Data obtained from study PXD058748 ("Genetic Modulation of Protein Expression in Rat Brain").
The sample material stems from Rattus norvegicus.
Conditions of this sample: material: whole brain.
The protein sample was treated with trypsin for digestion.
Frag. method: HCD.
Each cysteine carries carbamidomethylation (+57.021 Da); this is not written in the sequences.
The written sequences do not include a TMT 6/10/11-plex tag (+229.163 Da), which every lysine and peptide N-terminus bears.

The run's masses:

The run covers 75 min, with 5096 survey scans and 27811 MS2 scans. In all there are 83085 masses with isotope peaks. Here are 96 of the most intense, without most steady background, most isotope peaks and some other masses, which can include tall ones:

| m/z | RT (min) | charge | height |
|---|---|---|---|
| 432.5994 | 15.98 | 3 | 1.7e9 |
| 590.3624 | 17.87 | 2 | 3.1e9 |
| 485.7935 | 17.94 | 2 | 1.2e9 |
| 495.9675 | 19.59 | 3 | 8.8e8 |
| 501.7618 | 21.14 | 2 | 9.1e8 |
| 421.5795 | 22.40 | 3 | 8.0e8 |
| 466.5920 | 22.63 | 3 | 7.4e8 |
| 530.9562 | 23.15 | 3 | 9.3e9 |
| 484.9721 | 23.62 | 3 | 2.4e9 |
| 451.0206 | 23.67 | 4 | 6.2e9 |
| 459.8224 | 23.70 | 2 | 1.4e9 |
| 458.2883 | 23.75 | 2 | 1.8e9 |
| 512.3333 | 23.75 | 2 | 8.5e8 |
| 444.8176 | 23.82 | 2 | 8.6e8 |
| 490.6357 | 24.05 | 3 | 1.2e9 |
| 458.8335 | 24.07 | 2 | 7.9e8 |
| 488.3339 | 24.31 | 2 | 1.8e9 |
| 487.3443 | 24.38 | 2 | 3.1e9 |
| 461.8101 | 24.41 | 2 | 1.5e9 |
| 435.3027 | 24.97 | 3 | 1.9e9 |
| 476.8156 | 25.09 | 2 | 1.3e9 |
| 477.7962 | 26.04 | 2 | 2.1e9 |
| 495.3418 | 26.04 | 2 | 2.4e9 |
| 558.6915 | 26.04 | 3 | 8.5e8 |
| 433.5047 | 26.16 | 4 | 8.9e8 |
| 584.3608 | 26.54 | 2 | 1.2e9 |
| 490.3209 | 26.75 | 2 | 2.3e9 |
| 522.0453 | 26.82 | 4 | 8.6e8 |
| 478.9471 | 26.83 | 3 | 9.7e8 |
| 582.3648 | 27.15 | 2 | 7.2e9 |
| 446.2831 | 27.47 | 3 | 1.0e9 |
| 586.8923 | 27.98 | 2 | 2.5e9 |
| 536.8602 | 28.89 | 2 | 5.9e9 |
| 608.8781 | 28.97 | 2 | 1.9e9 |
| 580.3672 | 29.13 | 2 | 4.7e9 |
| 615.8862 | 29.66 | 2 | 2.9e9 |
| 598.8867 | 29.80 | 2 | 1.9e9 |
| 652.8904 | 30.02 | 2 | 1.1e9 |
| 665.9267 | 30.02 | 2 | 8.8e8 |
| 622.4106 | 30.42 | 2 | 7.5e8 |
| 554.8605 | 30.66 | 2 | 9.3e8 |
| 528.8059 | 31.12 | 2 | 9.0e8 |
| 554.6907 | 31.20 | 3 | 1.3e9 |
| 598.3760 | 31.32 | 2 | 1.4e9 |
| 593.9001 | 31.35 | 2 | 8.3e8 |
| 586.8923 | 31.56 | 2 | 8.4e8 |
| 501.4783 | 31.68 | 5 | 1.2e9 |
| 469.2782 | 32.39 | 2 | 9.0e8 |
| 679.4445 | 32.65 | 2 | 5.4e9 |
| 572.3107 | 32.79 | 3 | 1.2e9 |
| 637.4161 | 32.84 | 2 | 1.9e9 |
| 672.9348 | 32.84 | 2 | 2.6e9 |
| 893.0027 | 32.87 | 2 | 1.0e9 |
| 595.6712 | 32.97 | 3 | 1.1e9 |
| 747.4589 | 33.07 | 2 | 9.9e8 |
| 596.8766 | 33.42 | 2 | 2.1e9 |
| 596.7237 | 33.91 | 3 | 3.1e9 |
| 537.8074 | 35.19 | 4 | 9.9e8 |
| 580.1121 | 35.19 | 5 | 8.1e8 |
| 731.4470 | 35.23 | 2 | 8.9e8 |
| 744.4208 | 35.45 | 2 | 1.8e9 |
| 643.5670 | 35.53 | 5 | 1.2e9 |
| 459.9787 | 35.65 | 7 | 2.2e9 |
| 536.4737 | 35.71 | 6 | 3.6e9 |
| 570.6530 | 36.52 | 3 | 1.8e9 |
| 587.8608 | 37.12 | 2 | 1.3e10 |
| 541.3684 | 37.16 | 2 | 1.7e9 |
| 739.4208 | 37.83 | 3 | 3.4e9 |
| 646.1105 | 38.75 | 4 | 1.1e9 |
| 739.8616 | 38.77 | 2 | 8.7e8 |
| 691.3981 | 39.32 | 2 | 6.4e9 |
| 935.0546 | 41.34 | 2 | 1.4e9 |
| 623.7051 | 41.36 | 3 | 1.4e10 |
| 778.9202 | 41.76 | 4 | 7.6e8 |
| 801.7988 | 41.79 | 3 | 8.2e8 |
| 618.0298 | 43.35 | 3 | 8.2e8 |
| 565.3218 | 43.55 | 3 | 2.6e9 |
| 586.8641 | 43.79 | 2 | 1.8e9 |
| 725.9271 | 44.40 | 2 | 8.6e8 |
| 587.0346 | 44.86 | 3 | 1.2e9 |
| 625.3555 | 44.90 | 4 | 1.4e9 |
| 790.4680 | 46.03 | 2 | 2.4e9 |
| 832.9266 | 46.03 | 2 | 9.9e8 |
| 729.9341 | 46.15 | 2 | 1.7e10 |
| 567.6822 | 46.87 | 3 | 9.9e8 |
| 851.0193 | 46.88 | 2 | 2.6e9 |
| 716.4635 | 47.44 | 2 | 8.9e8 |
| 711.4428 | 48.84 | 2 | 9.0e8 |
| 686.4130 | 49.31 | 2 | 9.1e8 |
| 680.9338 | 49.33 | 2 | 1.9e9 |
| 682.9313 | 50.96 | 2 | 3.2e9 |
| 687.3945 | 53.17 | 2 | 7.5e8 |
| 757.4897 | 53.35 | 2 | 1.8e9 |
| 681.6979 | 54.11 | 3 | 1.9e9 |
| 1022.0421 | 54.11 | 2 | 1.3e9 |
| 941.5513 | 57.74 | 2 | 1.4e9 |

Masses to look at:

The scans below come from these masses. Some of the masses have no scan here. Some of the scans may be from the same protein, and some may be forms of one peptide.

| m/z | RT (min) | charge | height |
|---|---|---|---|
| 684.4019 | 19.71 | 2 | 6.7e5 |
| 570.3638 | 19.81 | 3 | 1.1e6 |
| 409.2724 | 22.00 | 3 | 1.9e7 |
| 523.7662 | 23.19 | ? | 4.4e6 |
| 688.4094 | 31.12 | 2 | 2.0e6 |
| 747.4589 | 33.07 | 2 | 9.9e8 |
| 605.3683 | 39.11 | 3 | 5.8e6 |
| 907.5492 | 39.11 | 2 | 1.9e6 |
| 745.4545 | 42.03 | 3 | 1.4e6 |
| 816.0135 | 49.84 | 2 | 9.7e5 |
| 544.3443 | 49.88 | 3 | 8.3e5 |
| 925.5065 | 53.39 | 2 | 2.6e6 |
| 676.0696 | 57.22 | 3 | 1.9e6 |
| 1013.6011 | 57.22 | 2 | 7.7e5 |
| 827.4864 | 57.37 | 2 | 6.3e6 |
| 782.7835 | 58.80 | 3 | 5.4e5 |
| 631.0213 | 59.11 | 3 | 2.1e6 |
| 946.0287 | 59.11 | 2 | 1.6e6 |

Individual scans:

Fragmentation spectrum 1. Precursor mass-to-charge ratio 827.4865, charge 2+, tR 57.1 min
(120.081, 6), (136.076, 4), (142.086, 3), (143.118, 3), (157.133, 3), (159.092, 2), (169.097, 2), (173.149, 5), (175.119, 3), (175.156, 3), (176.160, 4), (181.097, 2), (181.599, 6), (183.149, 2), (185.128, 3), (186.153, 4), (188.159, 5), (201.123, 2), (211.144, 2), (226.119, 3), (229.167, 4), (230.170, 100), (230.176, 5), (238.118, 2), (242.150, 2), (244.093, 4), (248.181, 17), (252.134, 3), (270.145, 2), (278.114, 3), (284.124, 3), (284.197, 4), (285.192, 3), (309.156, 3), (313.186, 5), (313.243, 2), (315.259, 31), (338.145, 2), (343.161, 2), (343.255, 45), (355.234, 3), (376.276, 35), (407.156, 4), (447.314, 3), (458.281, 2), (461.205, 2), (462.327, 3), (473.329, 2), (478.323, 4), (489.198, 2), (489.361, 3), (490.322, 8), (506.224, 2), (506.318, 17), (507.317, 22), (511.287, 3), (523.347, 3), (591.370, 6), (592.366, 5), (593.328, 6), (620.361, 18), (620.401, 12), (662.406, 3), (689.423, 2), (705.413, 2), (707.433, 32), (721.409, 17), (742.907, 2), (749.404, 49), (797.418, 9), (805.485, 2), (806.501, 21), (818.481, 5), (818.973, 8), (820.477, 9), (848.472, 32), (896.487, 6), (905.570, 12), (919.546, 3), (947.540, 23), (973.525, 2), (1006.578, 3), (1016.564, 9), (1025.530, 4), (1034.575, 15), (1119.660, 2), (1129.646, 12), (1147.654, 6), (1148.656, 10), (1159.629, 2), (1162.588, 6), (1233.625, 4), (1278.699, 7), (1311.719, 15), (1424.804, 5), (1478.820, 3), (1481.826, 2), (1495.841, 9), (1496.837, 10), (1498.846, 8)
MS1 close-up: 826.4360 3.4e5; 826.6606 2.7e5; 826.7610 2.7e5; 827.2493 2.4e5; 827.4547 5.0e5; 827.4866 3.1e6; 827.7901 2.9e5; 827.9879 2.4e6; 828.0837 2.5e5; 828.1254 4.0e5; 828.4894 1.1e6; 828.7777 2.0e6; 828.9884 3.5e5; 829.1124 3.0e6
Fragment annotation:
376.276: y1
507.317: y2
620.401: y3
707.433: y4
806.501: y5
905.570: y6
1148.656: y8
1311.719: y9
343.255: b1
506.318: b2
620.361: b3
749.404: b4
848.472: b5
947.540: b6
1034.575: b7
1147.654: b8
1278.699: b9
689.423: y4-18
1016.564: b7-18
1129.646: b8-18
315.259: a1
478.323: a2
592.366: a3
721.409: a4
820.477: a5
919.546: a6
1006.578: a7
1119.660: a8
818.481: precursor-18(2+)
818.973: precursor-17(2+)
201.123: internal SL
244.093: internal NE
278.114: internal YN
343.161: internal NEV
407.156: internal YNE
506.224: internal YNEV
136.076: Imm-Y
230.170: whole tag
Best match: LYNEVVSLMK
Est. probability: 99%

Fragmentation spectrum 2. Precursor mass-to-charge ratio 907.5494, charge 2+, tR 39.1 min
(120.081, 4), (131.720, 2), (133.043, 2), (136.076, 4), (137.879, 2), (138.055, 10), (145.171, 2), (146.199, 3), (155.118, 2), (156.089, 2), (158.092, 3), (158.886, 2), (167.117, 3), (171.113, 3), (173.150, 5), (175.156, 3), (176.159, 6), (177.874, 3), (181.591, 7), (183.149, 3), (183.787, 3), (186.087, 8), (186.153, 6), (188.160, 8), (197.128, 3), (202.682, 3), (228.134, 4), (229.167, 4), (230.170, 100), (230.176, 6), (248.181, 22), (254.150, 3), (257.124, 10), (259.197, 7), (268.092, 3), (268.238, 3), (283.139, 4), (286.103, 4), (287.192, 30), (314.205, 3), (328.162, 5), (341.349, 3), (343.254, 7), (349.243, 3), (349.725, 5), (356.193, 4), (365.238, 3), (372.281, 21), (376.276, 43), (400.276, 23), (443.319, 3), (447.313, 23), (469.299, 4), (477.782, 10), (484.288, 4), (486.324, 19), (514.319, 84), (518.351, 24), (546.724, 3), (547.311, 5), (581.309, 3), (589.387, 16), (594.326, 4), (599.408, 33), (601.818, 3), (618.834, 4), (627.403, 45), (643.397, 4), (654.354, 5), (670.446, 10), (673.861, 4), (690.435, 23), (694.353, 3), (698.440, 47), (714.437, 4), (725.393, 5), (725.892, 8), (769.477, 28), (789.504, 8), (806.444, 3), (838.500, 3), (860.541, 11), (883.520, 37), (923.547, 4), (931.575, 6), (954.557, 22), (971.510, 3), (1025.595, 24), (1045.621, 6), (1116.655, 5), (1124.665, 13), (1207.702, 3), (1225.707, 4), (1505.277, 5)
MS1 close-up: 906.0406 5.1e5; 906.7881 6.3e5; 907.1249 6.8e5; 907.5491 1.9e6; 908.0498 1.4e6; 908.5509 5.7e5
Fragment annotation:
376.276: y1
447.313: y2
518.351: y3
589.387: y4
690.435: y5
789.504: y6
860.541: y7
931.575: y8
1045.621: y9
1116.655: y10
287.192: b1
400.276: b2
514.319: b3
627.403: b4
698.440: b5
769.477: b6
883.520: b7
954.557: b8
1025.595: b9
1124.665: b10
1225.707: b11
1207.702: b11-18
259.197: a1
372.281: a2
486.324: a3
599.408: a4
670.446: a5
158.092: internal AN-28
171.113: internal AV
186.087: internal AN
228.134: internal LN
257.124: internal AAN
328.162: internal AANA
356.193: internal NAAV
230.170: whole tag
Best match: GLNLAANAAVTAAAK
Est. probability: 99%

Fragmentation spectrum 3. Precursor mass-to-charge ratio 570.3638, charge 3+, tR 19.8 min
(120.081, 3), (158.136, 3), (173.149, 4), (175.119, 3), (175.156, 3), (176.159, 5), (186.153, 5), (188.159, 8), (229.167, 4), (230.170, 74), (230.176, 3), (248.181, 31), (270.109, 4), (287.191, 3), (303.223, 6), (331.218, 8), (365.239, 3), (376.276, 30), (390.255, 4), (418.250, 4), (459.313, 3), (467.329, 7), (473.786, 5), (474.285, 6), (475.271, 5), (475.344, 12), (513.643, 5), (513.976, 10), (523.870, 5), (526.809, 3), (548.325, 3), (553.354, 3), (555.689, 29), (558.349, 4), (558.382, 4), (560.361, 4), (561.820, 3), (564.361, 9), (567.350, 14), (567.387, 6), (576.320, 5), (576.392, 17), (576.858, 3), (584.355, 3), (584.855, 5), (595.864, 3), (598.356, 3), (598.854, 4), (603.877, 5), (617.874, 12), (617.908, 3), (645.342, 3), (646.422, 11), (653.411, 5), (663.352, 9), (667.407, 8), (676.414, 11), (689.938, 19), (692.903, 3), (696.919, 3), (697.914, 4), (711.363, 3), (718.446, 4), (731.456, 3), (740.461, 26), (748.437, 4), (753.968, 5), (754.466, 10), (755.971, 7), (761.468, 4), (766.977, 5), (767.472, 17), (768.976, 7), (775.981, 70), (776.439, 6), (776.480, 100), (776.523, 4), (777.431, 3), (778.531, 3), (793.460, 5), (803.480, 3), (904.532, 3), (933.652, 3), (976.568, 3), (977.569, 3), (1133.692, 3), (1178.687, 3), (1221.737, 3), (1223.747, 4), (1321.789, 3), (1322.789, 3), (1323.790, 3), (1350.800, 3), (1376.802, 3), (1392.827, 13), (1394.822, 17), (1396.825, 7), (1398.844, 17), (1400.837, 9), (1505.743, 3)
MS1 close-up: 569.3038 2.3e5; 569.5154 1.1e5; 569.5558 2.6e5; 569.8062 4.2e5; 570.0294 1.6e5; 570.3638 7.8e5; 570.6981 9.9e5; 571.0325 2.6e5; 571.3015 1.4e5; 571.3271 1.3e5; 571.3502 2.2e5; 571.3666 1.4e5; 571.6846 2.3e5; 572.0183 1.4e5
Fragment annotation:
376.276: y1
475.344: y2
576.392: y3
933.652: y4
467.329: y4(2+)
523.870: y5(2+)
567.387: y6(2+)
617.908: y7(2+)
646.422: y8(2+)
689.938: y9(2+)
331.218: b1
418.250: b2
475.271: b3
576.320: b4
663.352: b5
776.439: b6
1133.692: b7
567.350: b7(2+)
617.874: b8(2+)
667.407: b9(2+)
558.382: y3-18
645.342: b5-18
558.349: b7-18(2+)
303.223: a1
390.255: a2
548.325: a4
748.437: a6
564.361: precursor-18(3+)
230.170: whole tag
Best match: TSGTSIKTVK
Est. probability: 99%

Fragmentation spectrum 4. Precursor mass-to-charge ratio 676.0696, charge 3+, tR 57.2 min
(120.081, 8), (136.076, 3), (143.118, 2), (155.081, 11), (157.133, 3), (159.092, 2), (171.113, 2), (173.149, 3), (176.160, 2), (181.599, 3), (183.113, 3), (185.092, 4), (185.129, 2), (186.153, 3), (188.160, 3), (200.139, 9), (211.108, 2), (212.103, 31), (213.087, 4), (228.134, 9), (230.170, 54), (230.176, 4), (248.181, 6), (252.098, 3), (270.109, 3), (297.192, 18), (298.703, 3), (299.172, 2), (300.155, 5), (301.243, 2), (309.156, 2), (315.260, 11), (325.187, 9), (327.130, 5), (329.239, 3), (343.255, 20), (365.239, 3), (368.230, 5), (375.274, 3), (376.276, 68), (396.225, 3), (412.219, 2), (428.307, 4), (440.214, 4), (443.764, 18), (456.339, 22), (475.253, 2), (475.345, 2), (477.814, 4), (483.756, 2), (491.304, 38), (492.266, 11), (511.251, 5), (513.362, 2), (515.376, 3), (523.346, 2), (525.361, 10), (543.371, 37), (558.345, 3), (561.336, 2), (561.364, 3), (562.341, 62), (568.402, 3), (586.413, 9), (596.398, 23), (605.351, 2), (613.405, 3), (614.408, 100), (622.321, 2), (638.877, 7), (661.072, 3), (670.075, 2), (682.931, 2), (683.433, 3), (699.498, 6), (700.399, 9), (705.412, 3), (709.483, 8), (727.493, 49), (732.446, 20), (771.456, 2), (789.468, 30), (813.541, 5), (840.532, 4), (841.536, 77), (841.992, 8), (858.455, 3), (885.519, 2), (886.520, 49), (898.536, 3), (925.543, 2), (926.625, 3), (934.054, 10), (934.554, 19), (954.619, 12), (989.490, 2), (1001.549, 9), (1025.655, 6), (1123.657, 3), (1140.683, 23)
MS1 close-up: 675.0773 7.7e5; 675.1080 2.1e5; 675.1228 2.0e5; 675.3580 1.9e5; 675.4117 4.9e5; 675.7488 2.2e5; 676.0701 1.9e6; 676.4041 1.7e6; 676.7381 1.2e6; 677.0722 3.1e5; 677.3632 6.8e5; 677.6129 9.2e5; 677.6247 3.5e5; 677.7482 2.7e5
Fragment annotation:
376.276: y1
491.304: y2
562.341: y3
732.446: y5
789.468: y6
886.520: y7
443.764: y7(2+)
1001.549: y8
343.255: b1
456.339: b2
543.371: b3
614.408: b4
727.493: b5
841.536: b6
954.619: b7
1025.655: b8
1140.683: b9
771.456: y6-18
525.361: b3-18
596.398: b4-18
709.483: b5-18
1123.657: b9-17
315.260: a1
515.376: a3
586.413: a4
699.498: a5
813.541: a6
926.625: a7
143.118: internal GL-28
155.081: internal PG
157.133: internal AI-28
171.113: internal GL
185.092: internal DP-28
185.129: internal AI
200.139: internal IN-28
212.103: internal PGG
213.087: internal DP
228.134: internal IN
270.109: internal DPG
299.172: internal AIN
300.155: internal LAD
325.187: internal PGGL
327.130: internal DPGG
396.225: internal PGGLA
511.251: internal PGGLAD
230.170: whole tag
Best match: LLSAINLADPGGLADK
Est. probability: 99%

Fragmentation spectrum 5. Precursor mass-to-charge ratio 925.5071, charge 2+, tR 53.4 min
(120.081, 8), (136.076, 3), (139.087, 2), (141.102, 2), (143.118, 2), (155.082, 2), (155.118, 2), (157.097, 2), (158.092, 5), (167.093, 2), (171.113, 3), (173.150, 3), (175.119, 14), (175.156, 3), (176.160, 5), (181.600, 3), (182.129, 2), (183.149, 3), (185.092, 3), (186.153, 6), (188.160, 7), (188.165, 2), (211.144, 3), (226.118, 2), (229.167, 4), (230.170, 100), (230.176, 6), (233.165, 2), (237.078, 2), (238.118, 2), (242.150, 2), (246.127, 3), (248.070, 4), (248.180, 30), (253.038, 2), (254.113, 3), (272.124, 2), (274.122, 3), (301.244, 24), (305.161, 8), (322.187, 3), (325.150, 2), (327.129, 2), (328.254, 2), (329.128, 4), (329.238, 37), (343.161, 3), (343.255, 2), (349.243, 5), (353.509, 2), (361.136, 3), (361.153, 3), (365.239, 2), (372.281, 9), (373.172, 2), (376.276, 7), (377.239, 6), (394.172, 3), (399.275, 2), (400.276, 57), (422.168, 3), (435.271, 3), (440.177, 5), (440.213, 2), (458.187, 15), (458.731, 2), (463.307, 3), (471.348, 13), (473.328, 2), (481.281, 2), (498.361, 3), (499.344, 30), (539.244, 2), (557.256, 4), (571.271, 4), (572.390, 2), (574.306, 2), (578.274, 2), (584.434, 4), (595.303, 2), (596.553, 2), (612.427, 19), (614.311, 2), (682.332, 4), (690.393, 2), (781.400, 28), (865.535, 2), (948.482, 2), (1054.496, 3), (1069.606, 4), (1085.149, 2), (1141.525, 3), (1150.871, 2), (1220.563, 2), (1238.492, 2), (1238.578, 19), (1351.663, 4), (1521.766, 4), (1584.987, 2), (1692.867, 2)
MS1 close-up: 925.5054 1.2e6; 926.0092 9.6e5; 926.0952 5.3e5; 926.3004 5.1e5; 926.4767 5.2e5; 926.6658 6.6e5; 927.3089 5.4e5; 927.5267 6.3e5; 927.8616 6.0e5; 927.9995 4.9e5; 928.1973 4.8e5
Fragment annotation:
175.119: y1
322.187: y2
435.271: y3
595.303: y4
682.332: y5
781.400: y6
1054.496: y9
1141.525: y10
571.271: y10(2+)
1238.578: y11
1351.663: y12
1521.766: y14
329.238: b1
400.276: b2
499.344: b3
612.427: b4
1069.606: b9
158.092: y1-17
305.161: y2-17
578.274: y4-17
1220.563: y11-18
865.535: b7-18
301.244: a1
372.281: a2
471.348: a3
584.434: a4
143.118: internal AV-28
157.097: internal PS-28
171.113: internal AV
183.149: internal LP-28
185.092: internal PS
211.144: internal LP
246.127: internal CL-28
248.070: internal SC
254.113: internal PSS-18
272.124: internal PSS
274.122: internal CL
343.161: internal PSSA
361.136: internal SSAD
361.153: internal SCL
373.172: internal SADV
458.187: internal PSSAD
557.256: internal PSSADV
120.081: Imm-F
230.170: whole tag
Best match: VAVLPSSADVSCLFR
Est. probability: 99%

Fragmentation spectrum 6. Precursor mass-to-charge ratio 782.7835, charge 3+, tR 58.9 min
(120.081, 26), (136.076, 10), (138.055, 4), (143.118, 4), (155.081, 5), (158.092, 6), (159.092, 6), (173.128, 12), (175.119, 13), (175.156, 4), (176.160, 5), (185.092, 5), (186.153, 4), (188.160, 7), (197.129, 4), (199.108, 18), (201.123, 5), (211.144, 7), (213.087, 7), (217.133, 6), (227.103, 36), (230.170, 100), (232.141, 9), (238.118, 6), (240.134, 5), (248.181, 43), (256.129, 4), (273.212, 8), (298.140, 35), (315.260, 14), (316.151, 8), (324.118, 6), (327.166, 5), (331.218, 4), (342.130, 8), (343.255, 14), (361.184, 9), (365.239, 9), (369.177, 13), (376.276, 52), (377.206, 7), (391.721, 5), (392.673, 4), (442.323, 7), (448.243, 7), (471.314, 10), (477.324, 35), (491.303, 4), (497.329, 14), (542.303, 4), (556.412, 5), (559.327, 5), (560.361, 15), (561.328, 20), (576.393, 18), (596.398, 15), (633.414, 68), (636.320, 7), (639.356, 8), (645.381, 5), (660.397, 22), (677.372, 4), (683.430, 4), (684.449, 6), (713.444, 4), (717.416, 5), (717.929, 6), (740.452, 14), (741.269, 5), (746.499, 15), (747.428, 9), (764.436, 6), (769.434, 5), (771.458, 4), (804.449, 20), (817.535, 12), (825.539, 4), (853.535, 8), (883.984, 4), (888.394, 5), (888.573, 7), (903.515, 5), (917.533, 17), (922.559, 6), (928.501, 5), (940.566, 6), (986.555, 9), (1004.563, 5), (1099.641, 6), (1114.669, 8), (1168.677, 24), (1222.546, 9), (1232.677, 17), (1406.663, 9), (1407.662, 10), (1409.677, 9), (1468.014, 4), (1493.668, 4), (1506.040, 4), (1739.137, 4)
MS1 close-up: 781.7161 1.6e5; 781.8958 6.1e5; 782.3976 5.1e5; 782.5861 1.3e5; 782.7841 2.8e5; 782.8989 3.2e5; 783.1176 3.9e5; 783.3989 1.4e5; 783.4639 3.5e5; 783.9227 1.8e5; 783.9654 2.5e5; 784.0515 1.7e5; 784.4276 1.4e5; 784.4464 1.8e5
Fragment annotation:
376.276: y1
477.324: y2
576.393: y3
633.414: y4
746.499: y5
817.535: y6
888.573: y7
1114.669: y9
377.206: b1
448.243: b2
561.328: b3
660.397: b4
747.428: b5
804.449: b6
917.533: b7
1004.563: b8
1232.677: b10
365.239: y5-17(2+)
497.329: b3-64
596.398: b4-64
683.430: b5-64
740.452: b6-64
853.535: b7-64
940.566: b8-64
986.555: b8-18
1099.641: b9-18
1168.677: b10-64
298.140: internal PEA
316.151: internal SLD
324.118: internal DPE-18
342.130: internal DPE
369.177: internal PEAA
230.170: whole tag
Best match: M(ox)ALVSGISLDPEAAIGVTK
Est. probability: 99%

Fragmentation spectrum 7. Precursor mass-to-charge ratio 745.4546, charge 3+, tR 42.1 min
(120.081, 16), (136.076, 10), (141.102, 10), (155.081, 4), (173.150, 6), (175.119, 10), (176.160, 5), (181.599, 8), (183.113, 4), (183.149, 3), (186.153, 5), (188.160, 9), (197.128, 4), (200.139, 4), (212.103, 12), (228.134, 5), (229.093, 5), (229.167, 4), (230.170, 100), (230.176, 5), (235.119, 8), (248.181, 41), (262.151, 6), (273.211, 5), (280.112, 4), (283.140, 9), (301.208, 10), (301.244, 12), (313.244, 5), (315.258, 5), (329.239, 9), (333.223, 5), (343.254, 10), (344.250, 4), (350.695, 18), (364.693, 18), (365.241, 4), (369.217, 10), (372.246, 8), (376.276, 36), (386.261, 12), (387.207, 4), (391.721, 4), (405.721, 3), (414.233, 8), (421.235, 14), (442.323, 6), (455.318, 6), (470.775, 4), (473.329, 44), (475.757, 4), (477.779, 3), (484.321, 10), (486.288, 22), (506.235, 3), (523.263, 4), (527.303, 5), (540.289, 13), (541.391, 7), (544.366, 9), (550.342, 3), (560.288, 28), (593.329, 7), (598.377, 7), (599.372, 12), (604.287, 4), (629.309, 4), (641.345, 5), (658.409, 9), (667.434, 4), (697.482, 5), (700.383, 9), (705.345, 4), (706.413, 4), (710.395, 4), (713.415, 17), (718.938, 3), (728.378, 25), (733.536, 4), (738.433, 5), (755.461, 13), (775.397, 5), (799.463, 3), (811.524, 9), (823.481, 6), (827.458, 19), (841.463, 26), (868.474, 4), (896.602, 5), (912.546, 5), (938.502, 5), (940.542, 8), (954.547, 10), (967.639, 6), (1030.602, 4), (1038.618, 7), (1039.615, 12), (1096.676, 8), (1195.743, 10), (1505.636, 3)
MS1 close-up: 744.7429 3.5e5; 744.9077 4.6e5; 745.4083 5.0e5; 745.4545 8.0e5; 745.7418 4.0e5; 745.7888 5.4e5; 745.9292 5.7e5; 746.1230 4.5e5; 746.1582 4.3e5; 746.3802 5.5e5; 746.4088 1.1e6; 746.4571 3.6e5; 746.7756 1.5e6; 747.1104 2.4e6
Fragment annotation:
376.276: y1
733.536: y2
896.602: y3
967.639: y4
484.321: y4(2+)
1096.676: y5
1195.743: y6
598.377: y6(2+)
301.208: b1
372.246: b2
486.288: b3
599.372: b4
713.415: b5
827.458: b6
940.542: b7
1039.615: b8
273.211: a1
344.250: a2
799.463: a6
912.546: a7
136.076: Imm-Y
230.170: whole tag
Best match: AANLNNLVVEAYKK
Est. probability: 99%

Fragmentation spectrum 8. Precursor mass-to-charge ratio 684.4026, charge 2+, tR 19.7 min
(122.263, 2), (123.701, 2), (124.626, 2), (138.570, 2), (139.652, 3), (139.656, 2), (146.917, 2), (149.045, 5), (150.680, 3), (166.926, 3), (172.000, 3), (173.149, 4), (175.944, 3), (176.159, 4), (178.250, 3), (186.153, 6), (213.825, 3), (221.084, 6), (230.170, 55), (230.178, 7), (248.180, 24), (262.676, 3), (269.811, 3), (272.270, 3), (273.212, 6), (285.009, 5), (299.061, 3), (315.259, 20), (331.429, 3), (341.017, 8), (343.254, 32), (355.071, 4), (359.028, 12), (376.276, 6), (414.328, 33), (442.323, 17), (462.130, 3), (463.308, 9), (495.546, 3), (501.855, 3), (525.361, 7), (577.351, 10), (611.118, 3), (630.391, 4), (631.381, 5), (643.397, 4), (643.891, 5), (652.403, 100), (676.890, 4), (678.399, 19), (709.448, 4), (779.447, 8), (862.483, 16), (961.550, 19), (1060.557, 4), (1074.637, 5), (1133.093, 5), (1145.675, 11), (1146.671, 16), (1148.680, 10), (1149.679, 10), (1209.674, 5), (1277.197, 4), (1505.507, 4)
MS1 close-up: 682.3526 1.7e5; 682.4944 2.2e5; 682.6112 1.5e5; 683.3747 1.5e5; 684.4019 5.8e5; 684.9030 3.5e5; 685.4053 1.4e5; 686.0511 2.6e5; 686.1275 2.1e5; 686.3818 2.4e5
Fragment annotation:
376.276: y1
463.308: y2
577.351: y3
678.399: y4
779.447: y5
343.254: b1
442.323: b2
862.483: y6-64
961.550: y7-64
525.361: b3-64
315.259: a1
414.328: a2
652.403: precursor-64(2+)
230.170: whole tag
Best match: LVM(ox)TTNSK
Est. probability: 99%

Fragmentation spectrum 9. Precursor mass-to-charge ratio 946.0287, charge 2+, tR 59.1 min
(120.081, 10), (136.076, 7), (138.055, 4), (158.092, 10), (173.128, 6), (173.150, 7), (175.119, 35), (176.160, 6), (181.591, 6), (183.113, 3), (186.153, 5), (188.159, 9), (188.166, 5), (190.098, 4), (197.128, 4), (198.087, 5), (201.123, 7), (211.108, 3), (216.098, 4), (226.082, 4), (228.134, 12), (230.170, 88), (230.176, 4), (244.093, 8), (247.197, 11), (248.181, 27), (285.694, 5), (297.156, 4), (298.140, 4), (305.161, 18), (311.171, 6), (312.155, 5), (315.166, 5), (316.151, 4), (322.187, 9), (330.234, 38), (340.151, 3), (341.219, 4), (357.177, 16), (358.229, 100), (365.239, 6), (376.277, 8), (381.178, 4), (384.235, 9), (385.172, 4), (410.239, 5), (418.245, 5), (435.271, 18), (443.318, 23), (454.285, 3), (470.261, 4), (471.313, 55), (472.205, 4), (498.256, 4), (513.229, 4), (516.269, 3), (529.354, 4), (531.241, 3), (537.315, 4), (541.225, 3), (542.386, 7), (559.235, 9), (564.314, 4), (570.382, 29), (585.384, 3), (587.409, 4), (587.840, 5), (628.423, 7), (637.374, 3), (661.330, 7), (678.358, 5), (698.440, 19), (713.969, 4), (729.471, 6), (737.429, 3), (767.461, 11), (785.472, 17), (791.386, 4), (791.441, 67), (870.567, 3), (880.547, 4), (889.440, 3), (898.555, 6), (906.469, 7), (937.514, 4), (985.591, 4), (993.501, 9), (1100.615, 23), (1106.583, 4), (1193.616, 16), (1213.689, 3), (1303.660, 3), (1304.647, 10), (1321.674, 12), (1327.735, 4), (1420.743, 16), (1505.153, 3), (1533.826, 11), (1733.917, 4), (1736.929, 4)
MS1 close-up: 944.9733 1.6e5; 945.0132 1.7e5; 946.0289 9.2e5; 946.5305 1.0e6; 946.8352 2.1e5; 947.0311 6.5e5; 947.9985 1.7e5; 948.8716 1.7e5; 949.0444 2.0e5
Fragment annotation:
175.119: y1
322.187: y2
435.271: y3
564.314: y4
678.358: y5
791.441: y6
906.469: y7
993.501: y8
1106.583: y9
1193.616: y10
1321.674: y11
1420.743: y12
1533.826: y13
358.229: b1
471.313: b2
570.382: b3
698.440: b4
785.472: b5
898.555: b6
985.591: b7
1100.615: b8
1213.689: b9
1327.735: b10
158.092: y1-17
305.161: y2-17
418.245: y3-17
889.440: y7-17
1303.660: y11-18
1304.647: y11-17
454.285: b2-17
767.461: b5-18
880.547: b6-18
330.234: a1
443.318: a2
542.386: a3
870.567: a6
937.514: precursor-17(2+)
173.128: internal SI-28
183.113: internal SI-18
198.087: internal QS-18
201.123: internal SI
216.098: internal QS
226.082: internal NE-18
228.134: internal VQ
244.093: internal NE
297.156: internal VQS-18
298.140: internal ISD-18
315.166: internal VQS
316.151: internal ISD
341.219: internal IVQ
357.177: internal LNE
470.261: internal LNEI
472.205: internal DLNE
120.081: Imm-F
230.170: whole tag
Best match: QIVQSISDLNEIFR
Est. probability: 99%

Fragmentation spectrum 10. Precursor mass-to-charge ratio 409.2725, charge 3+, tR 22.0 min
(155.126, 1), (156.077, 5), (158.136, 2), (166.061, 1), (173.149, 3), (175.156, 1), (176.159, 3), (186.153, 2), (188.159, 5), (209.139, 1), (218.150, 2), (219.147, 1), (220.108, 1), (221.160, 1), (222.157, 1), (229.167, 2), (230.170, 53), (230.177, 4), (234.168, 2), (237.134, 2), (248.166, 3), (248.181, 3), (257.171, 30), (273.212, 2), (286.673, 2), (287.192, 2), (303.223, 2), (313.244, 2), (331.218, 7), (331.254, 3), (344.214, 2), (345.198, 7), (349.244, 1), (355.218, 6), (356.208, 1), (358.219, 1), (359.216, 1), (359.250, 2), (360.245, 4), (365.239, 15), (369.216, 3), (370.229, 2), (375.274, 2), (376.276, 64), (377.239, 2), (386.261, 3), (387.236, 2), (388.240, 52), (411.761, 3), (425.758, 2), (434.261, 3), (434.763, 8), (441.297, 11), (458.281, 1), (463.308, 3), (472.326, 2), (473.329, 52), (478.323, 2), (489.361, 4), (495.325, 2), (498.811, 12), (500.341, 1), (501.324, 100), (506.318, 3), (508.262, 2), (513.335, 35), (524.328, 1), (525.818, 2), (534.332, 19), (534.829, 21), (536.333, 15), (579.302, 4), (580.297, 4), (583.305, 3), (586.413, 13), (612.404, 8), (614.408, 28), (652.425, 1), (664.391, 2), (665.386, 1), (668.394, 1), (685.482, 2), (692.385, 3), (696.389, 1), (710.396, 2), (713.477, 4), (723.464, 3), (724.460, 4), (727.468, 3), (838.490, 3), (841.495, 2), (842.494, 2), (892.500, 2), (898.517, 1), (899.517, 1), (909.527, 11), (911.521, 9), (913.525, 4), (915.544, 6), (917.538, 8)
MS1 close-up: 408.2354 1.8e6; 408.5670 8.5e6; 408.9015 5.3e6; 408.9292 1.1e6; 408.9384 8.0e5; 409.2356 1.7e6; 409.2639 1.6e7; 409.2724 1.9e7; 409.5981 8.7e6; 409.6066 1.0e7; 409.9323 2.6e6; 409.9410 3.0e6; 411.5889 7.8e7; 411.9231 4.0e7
Fragment annotation:
376.276: y1
513.335: y2
257.171: y2(2+)
612.404: y3
331.218: b1
388.240: b2
501.324: b3
614.408: b4
713.477: b5
359.250: y1-17
495.325: y2-18
370.229: b2-18
303.223: a1
360.245: a2
473.329: a3
586.413: a4
685.482: a5
209.139: internal VH-28
237.134: internal VH
230.170: whole tag
Best match: TGLIVHK
Est. probability: 95%

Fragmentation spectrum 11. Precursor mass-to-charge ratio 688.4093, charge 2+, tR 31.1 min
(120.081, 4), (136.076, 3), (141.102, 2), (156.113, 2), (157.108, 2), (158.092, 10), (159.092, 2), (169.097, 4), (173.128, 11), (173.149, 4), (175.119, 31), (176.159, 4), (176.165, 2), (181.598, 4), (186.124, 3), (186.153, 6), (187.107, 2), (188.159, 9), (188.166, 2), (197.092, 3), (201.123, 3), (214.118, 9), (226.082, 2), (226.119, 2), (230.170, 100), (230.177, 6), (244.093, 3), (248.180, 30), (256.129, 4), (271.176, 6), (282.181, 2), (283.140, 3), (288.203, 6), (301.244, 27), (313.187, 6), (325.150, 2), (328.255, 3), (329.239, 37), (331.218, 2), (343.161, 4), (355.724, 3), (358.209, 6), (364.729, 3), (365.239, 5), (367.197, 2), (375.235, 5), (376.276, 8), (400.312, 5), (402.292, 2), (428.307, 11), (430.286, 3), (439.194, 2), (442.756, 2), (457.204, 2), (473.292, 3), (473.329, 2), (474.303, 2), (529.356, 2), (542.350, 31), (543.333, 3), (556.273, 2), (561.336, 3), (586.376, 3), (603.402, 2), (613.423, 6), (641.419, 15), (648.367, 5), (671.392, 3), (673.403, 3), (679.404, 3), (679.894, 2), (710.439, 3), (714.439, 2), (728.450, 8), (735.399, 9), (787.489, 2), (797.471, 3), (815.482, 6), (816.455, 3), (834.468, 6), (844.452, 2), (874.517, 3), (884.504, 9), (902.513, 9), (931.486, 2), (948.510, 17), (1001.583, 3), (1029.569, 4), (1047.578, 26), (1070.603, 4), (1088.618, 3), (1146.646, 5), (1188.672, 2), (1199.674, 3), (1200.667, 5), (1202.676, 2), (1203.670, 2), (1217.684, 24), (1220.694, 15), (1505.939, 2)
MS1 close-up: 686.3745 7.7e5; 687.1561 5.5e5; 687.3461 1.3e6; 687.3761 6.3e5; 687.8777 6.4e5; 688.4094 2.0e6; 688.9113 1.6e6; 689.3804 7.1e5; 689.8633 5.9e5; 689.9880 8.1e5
Fragment annotation:
175.119: y1
288.203: y2
375.235: y3
474.303: y4
561.336: y5
648.367: y6
735.399: y7
834.468: y8
948.510: y9
1047.578: y10
329.239: b1
428.307: b2
542.350: b3
641.419: b4
728.450: b5
815.482: b6
902.513: b7
1001.583: b8
1088.618: b9
157.108: y1-18
158.092: y1-17
271.176: y2-17
358.209: y3-17
816.455: y8-18
931.486: y9-17
1029.569: y10-18
710.439: b5-18
797.471: b6-18
884.504: b7-18
1070.603: b9-18
301.244: a1
400.312: a2
613.423: a4
787.489: a6
874.517: a7
679.404: precursor-18(2+)
679.894: precursor-17(2+)
169.097: internal VS-18
173.128: internal SL-28
186.124: internal VN-28
187.107: internal VS
201.123: internal SL
214.118: internal VN
313.187: internal VNV
230.170: whole tag
Best match: VVNVSSSVSLR
Est. probability: 99%

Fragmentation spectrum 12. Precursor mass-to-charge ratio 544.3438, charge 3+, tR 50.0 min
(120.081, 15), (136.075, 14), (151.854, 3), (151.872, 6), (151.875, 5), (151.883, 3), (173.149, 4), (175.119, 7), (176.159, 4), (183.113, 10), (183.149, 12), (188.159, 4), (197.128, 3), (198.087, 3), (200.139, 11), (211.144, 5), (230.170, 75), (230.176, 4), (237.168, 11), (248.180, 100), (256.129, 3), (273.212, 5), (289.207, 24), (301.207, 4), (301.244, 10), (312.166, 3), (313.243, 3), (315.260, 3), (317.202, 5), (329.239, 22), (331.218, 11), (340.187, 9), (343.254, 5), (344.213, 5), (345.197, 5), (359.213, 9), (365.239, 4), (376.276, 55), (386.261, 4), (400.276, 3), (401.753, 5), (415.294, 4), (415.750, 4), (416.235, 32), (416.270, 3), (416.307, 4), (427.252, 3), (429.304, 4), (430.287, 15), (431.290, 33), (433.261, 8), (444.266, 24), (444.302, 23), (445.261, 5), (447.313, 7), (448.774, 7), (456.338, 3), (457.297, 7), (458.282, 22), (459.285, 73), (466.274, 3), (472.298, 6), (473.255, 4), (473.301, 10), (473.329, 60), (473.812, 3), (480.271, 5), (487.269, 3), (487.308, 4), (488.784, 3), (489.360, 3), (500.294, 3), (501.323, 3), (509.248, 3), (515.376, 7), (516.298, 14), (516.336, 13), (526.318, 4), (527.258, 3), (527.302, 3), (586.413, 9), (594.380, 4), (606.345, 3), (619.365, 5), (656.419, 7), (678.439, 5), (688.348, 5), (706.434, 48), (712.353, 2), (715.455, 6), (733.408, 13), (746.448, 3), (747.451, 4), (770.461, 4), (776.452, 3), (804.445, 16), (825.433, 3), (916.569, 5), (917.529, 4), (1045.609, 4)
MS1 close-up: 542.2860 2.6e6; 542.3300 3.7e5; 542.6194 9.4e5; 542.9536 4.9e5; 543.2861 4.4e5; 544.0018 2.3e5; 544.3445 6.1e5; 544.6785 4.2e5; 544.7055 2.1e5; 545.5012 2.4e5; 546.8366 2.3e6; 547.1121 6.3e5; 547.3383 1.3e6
Fragment annotation:
376.276: y1
473.329: y2
237.168: y2(2+)
586.413: y3
715.455: y4
331.218: b1
444.302: b2
706.434: b4
916.569: b6
1045.609: b7
416.307: a2
515.376: a3
678.439: a4
340.187: internal PLE
136.075: Imm-Y
230.170: whole tag
Best match: TLVYPLELPK
Est. probability: 99%

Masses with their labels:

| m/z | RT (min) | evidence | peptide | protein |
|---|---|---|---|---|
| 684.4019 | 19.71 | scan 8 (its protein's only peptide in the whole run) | LVM(ox)TTNSK | Elapor2 (rests on one peptide) |
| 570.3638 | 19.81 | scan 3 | TSGTSIKTVK | Atp5f1e |
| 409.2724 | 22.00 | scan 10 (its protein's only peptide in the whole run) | TGLIVHK | Hoga1 (rests on one peptide) |
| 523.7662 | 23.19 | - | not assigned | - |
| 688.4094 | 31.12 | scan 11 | VVNVSSSVSLR | Cbr1 |
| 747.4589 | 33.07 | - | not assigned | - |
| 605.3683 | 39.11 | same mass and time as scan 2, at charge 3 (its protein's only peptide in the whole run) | GLNLAANAAVTAAAK | Reep2 (rests on one peptide) |
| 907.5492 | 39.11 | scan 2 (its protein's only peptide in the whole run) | GLNLAANAAVTAAAK | Reep2 (rests on one peptide) |
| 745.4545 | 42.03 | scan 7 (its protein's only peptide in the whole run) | AANLNNLVVEAYKK | Itgb8 (rests on one peptide) |
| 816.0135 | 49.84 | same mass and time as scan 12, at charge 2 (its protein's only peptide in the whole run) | TLVYPLELPK | Sema4c (rests on one peptide) |
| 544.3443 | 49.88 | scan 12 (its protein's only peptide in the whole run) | TLVYPLELPK | Sema4c (rests on one peptide) |
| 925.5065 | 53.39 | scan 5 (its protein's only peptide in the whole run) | VAVLPSSADVSCLFR | Wwc2 (rests on one peptide) |
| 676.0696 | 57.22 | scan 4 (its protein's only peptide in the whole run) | LLSAINLADPGGLADK | Atg2a (rests on one peptide) |
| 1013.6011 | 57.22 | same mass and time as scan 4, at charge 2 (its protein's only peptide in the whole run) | LLSAINLADPGGLADK | Atg2a (rests on one peptide) |
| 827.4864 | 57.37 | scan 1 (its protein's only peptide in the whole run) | LYNEVVSLMK | Lipa (rests on one peptide) |
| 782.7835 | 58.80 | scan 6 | M(ox)ALVSGISLDPEAAIGVTK | Stx16 |
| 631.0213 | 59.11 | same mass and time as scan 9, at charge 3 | QIVQSISDLNEIFR | Stx16 |
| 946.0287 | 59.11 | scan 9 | QIVQSISDLNEIFR | Stx16 |

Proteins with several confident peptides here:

- Scans 6 and 9: 2 peptides of Syntaxin 16 (Stx16, D3Z9R7). These scans cover residues 54-72 and 243-256 of its 326 residues.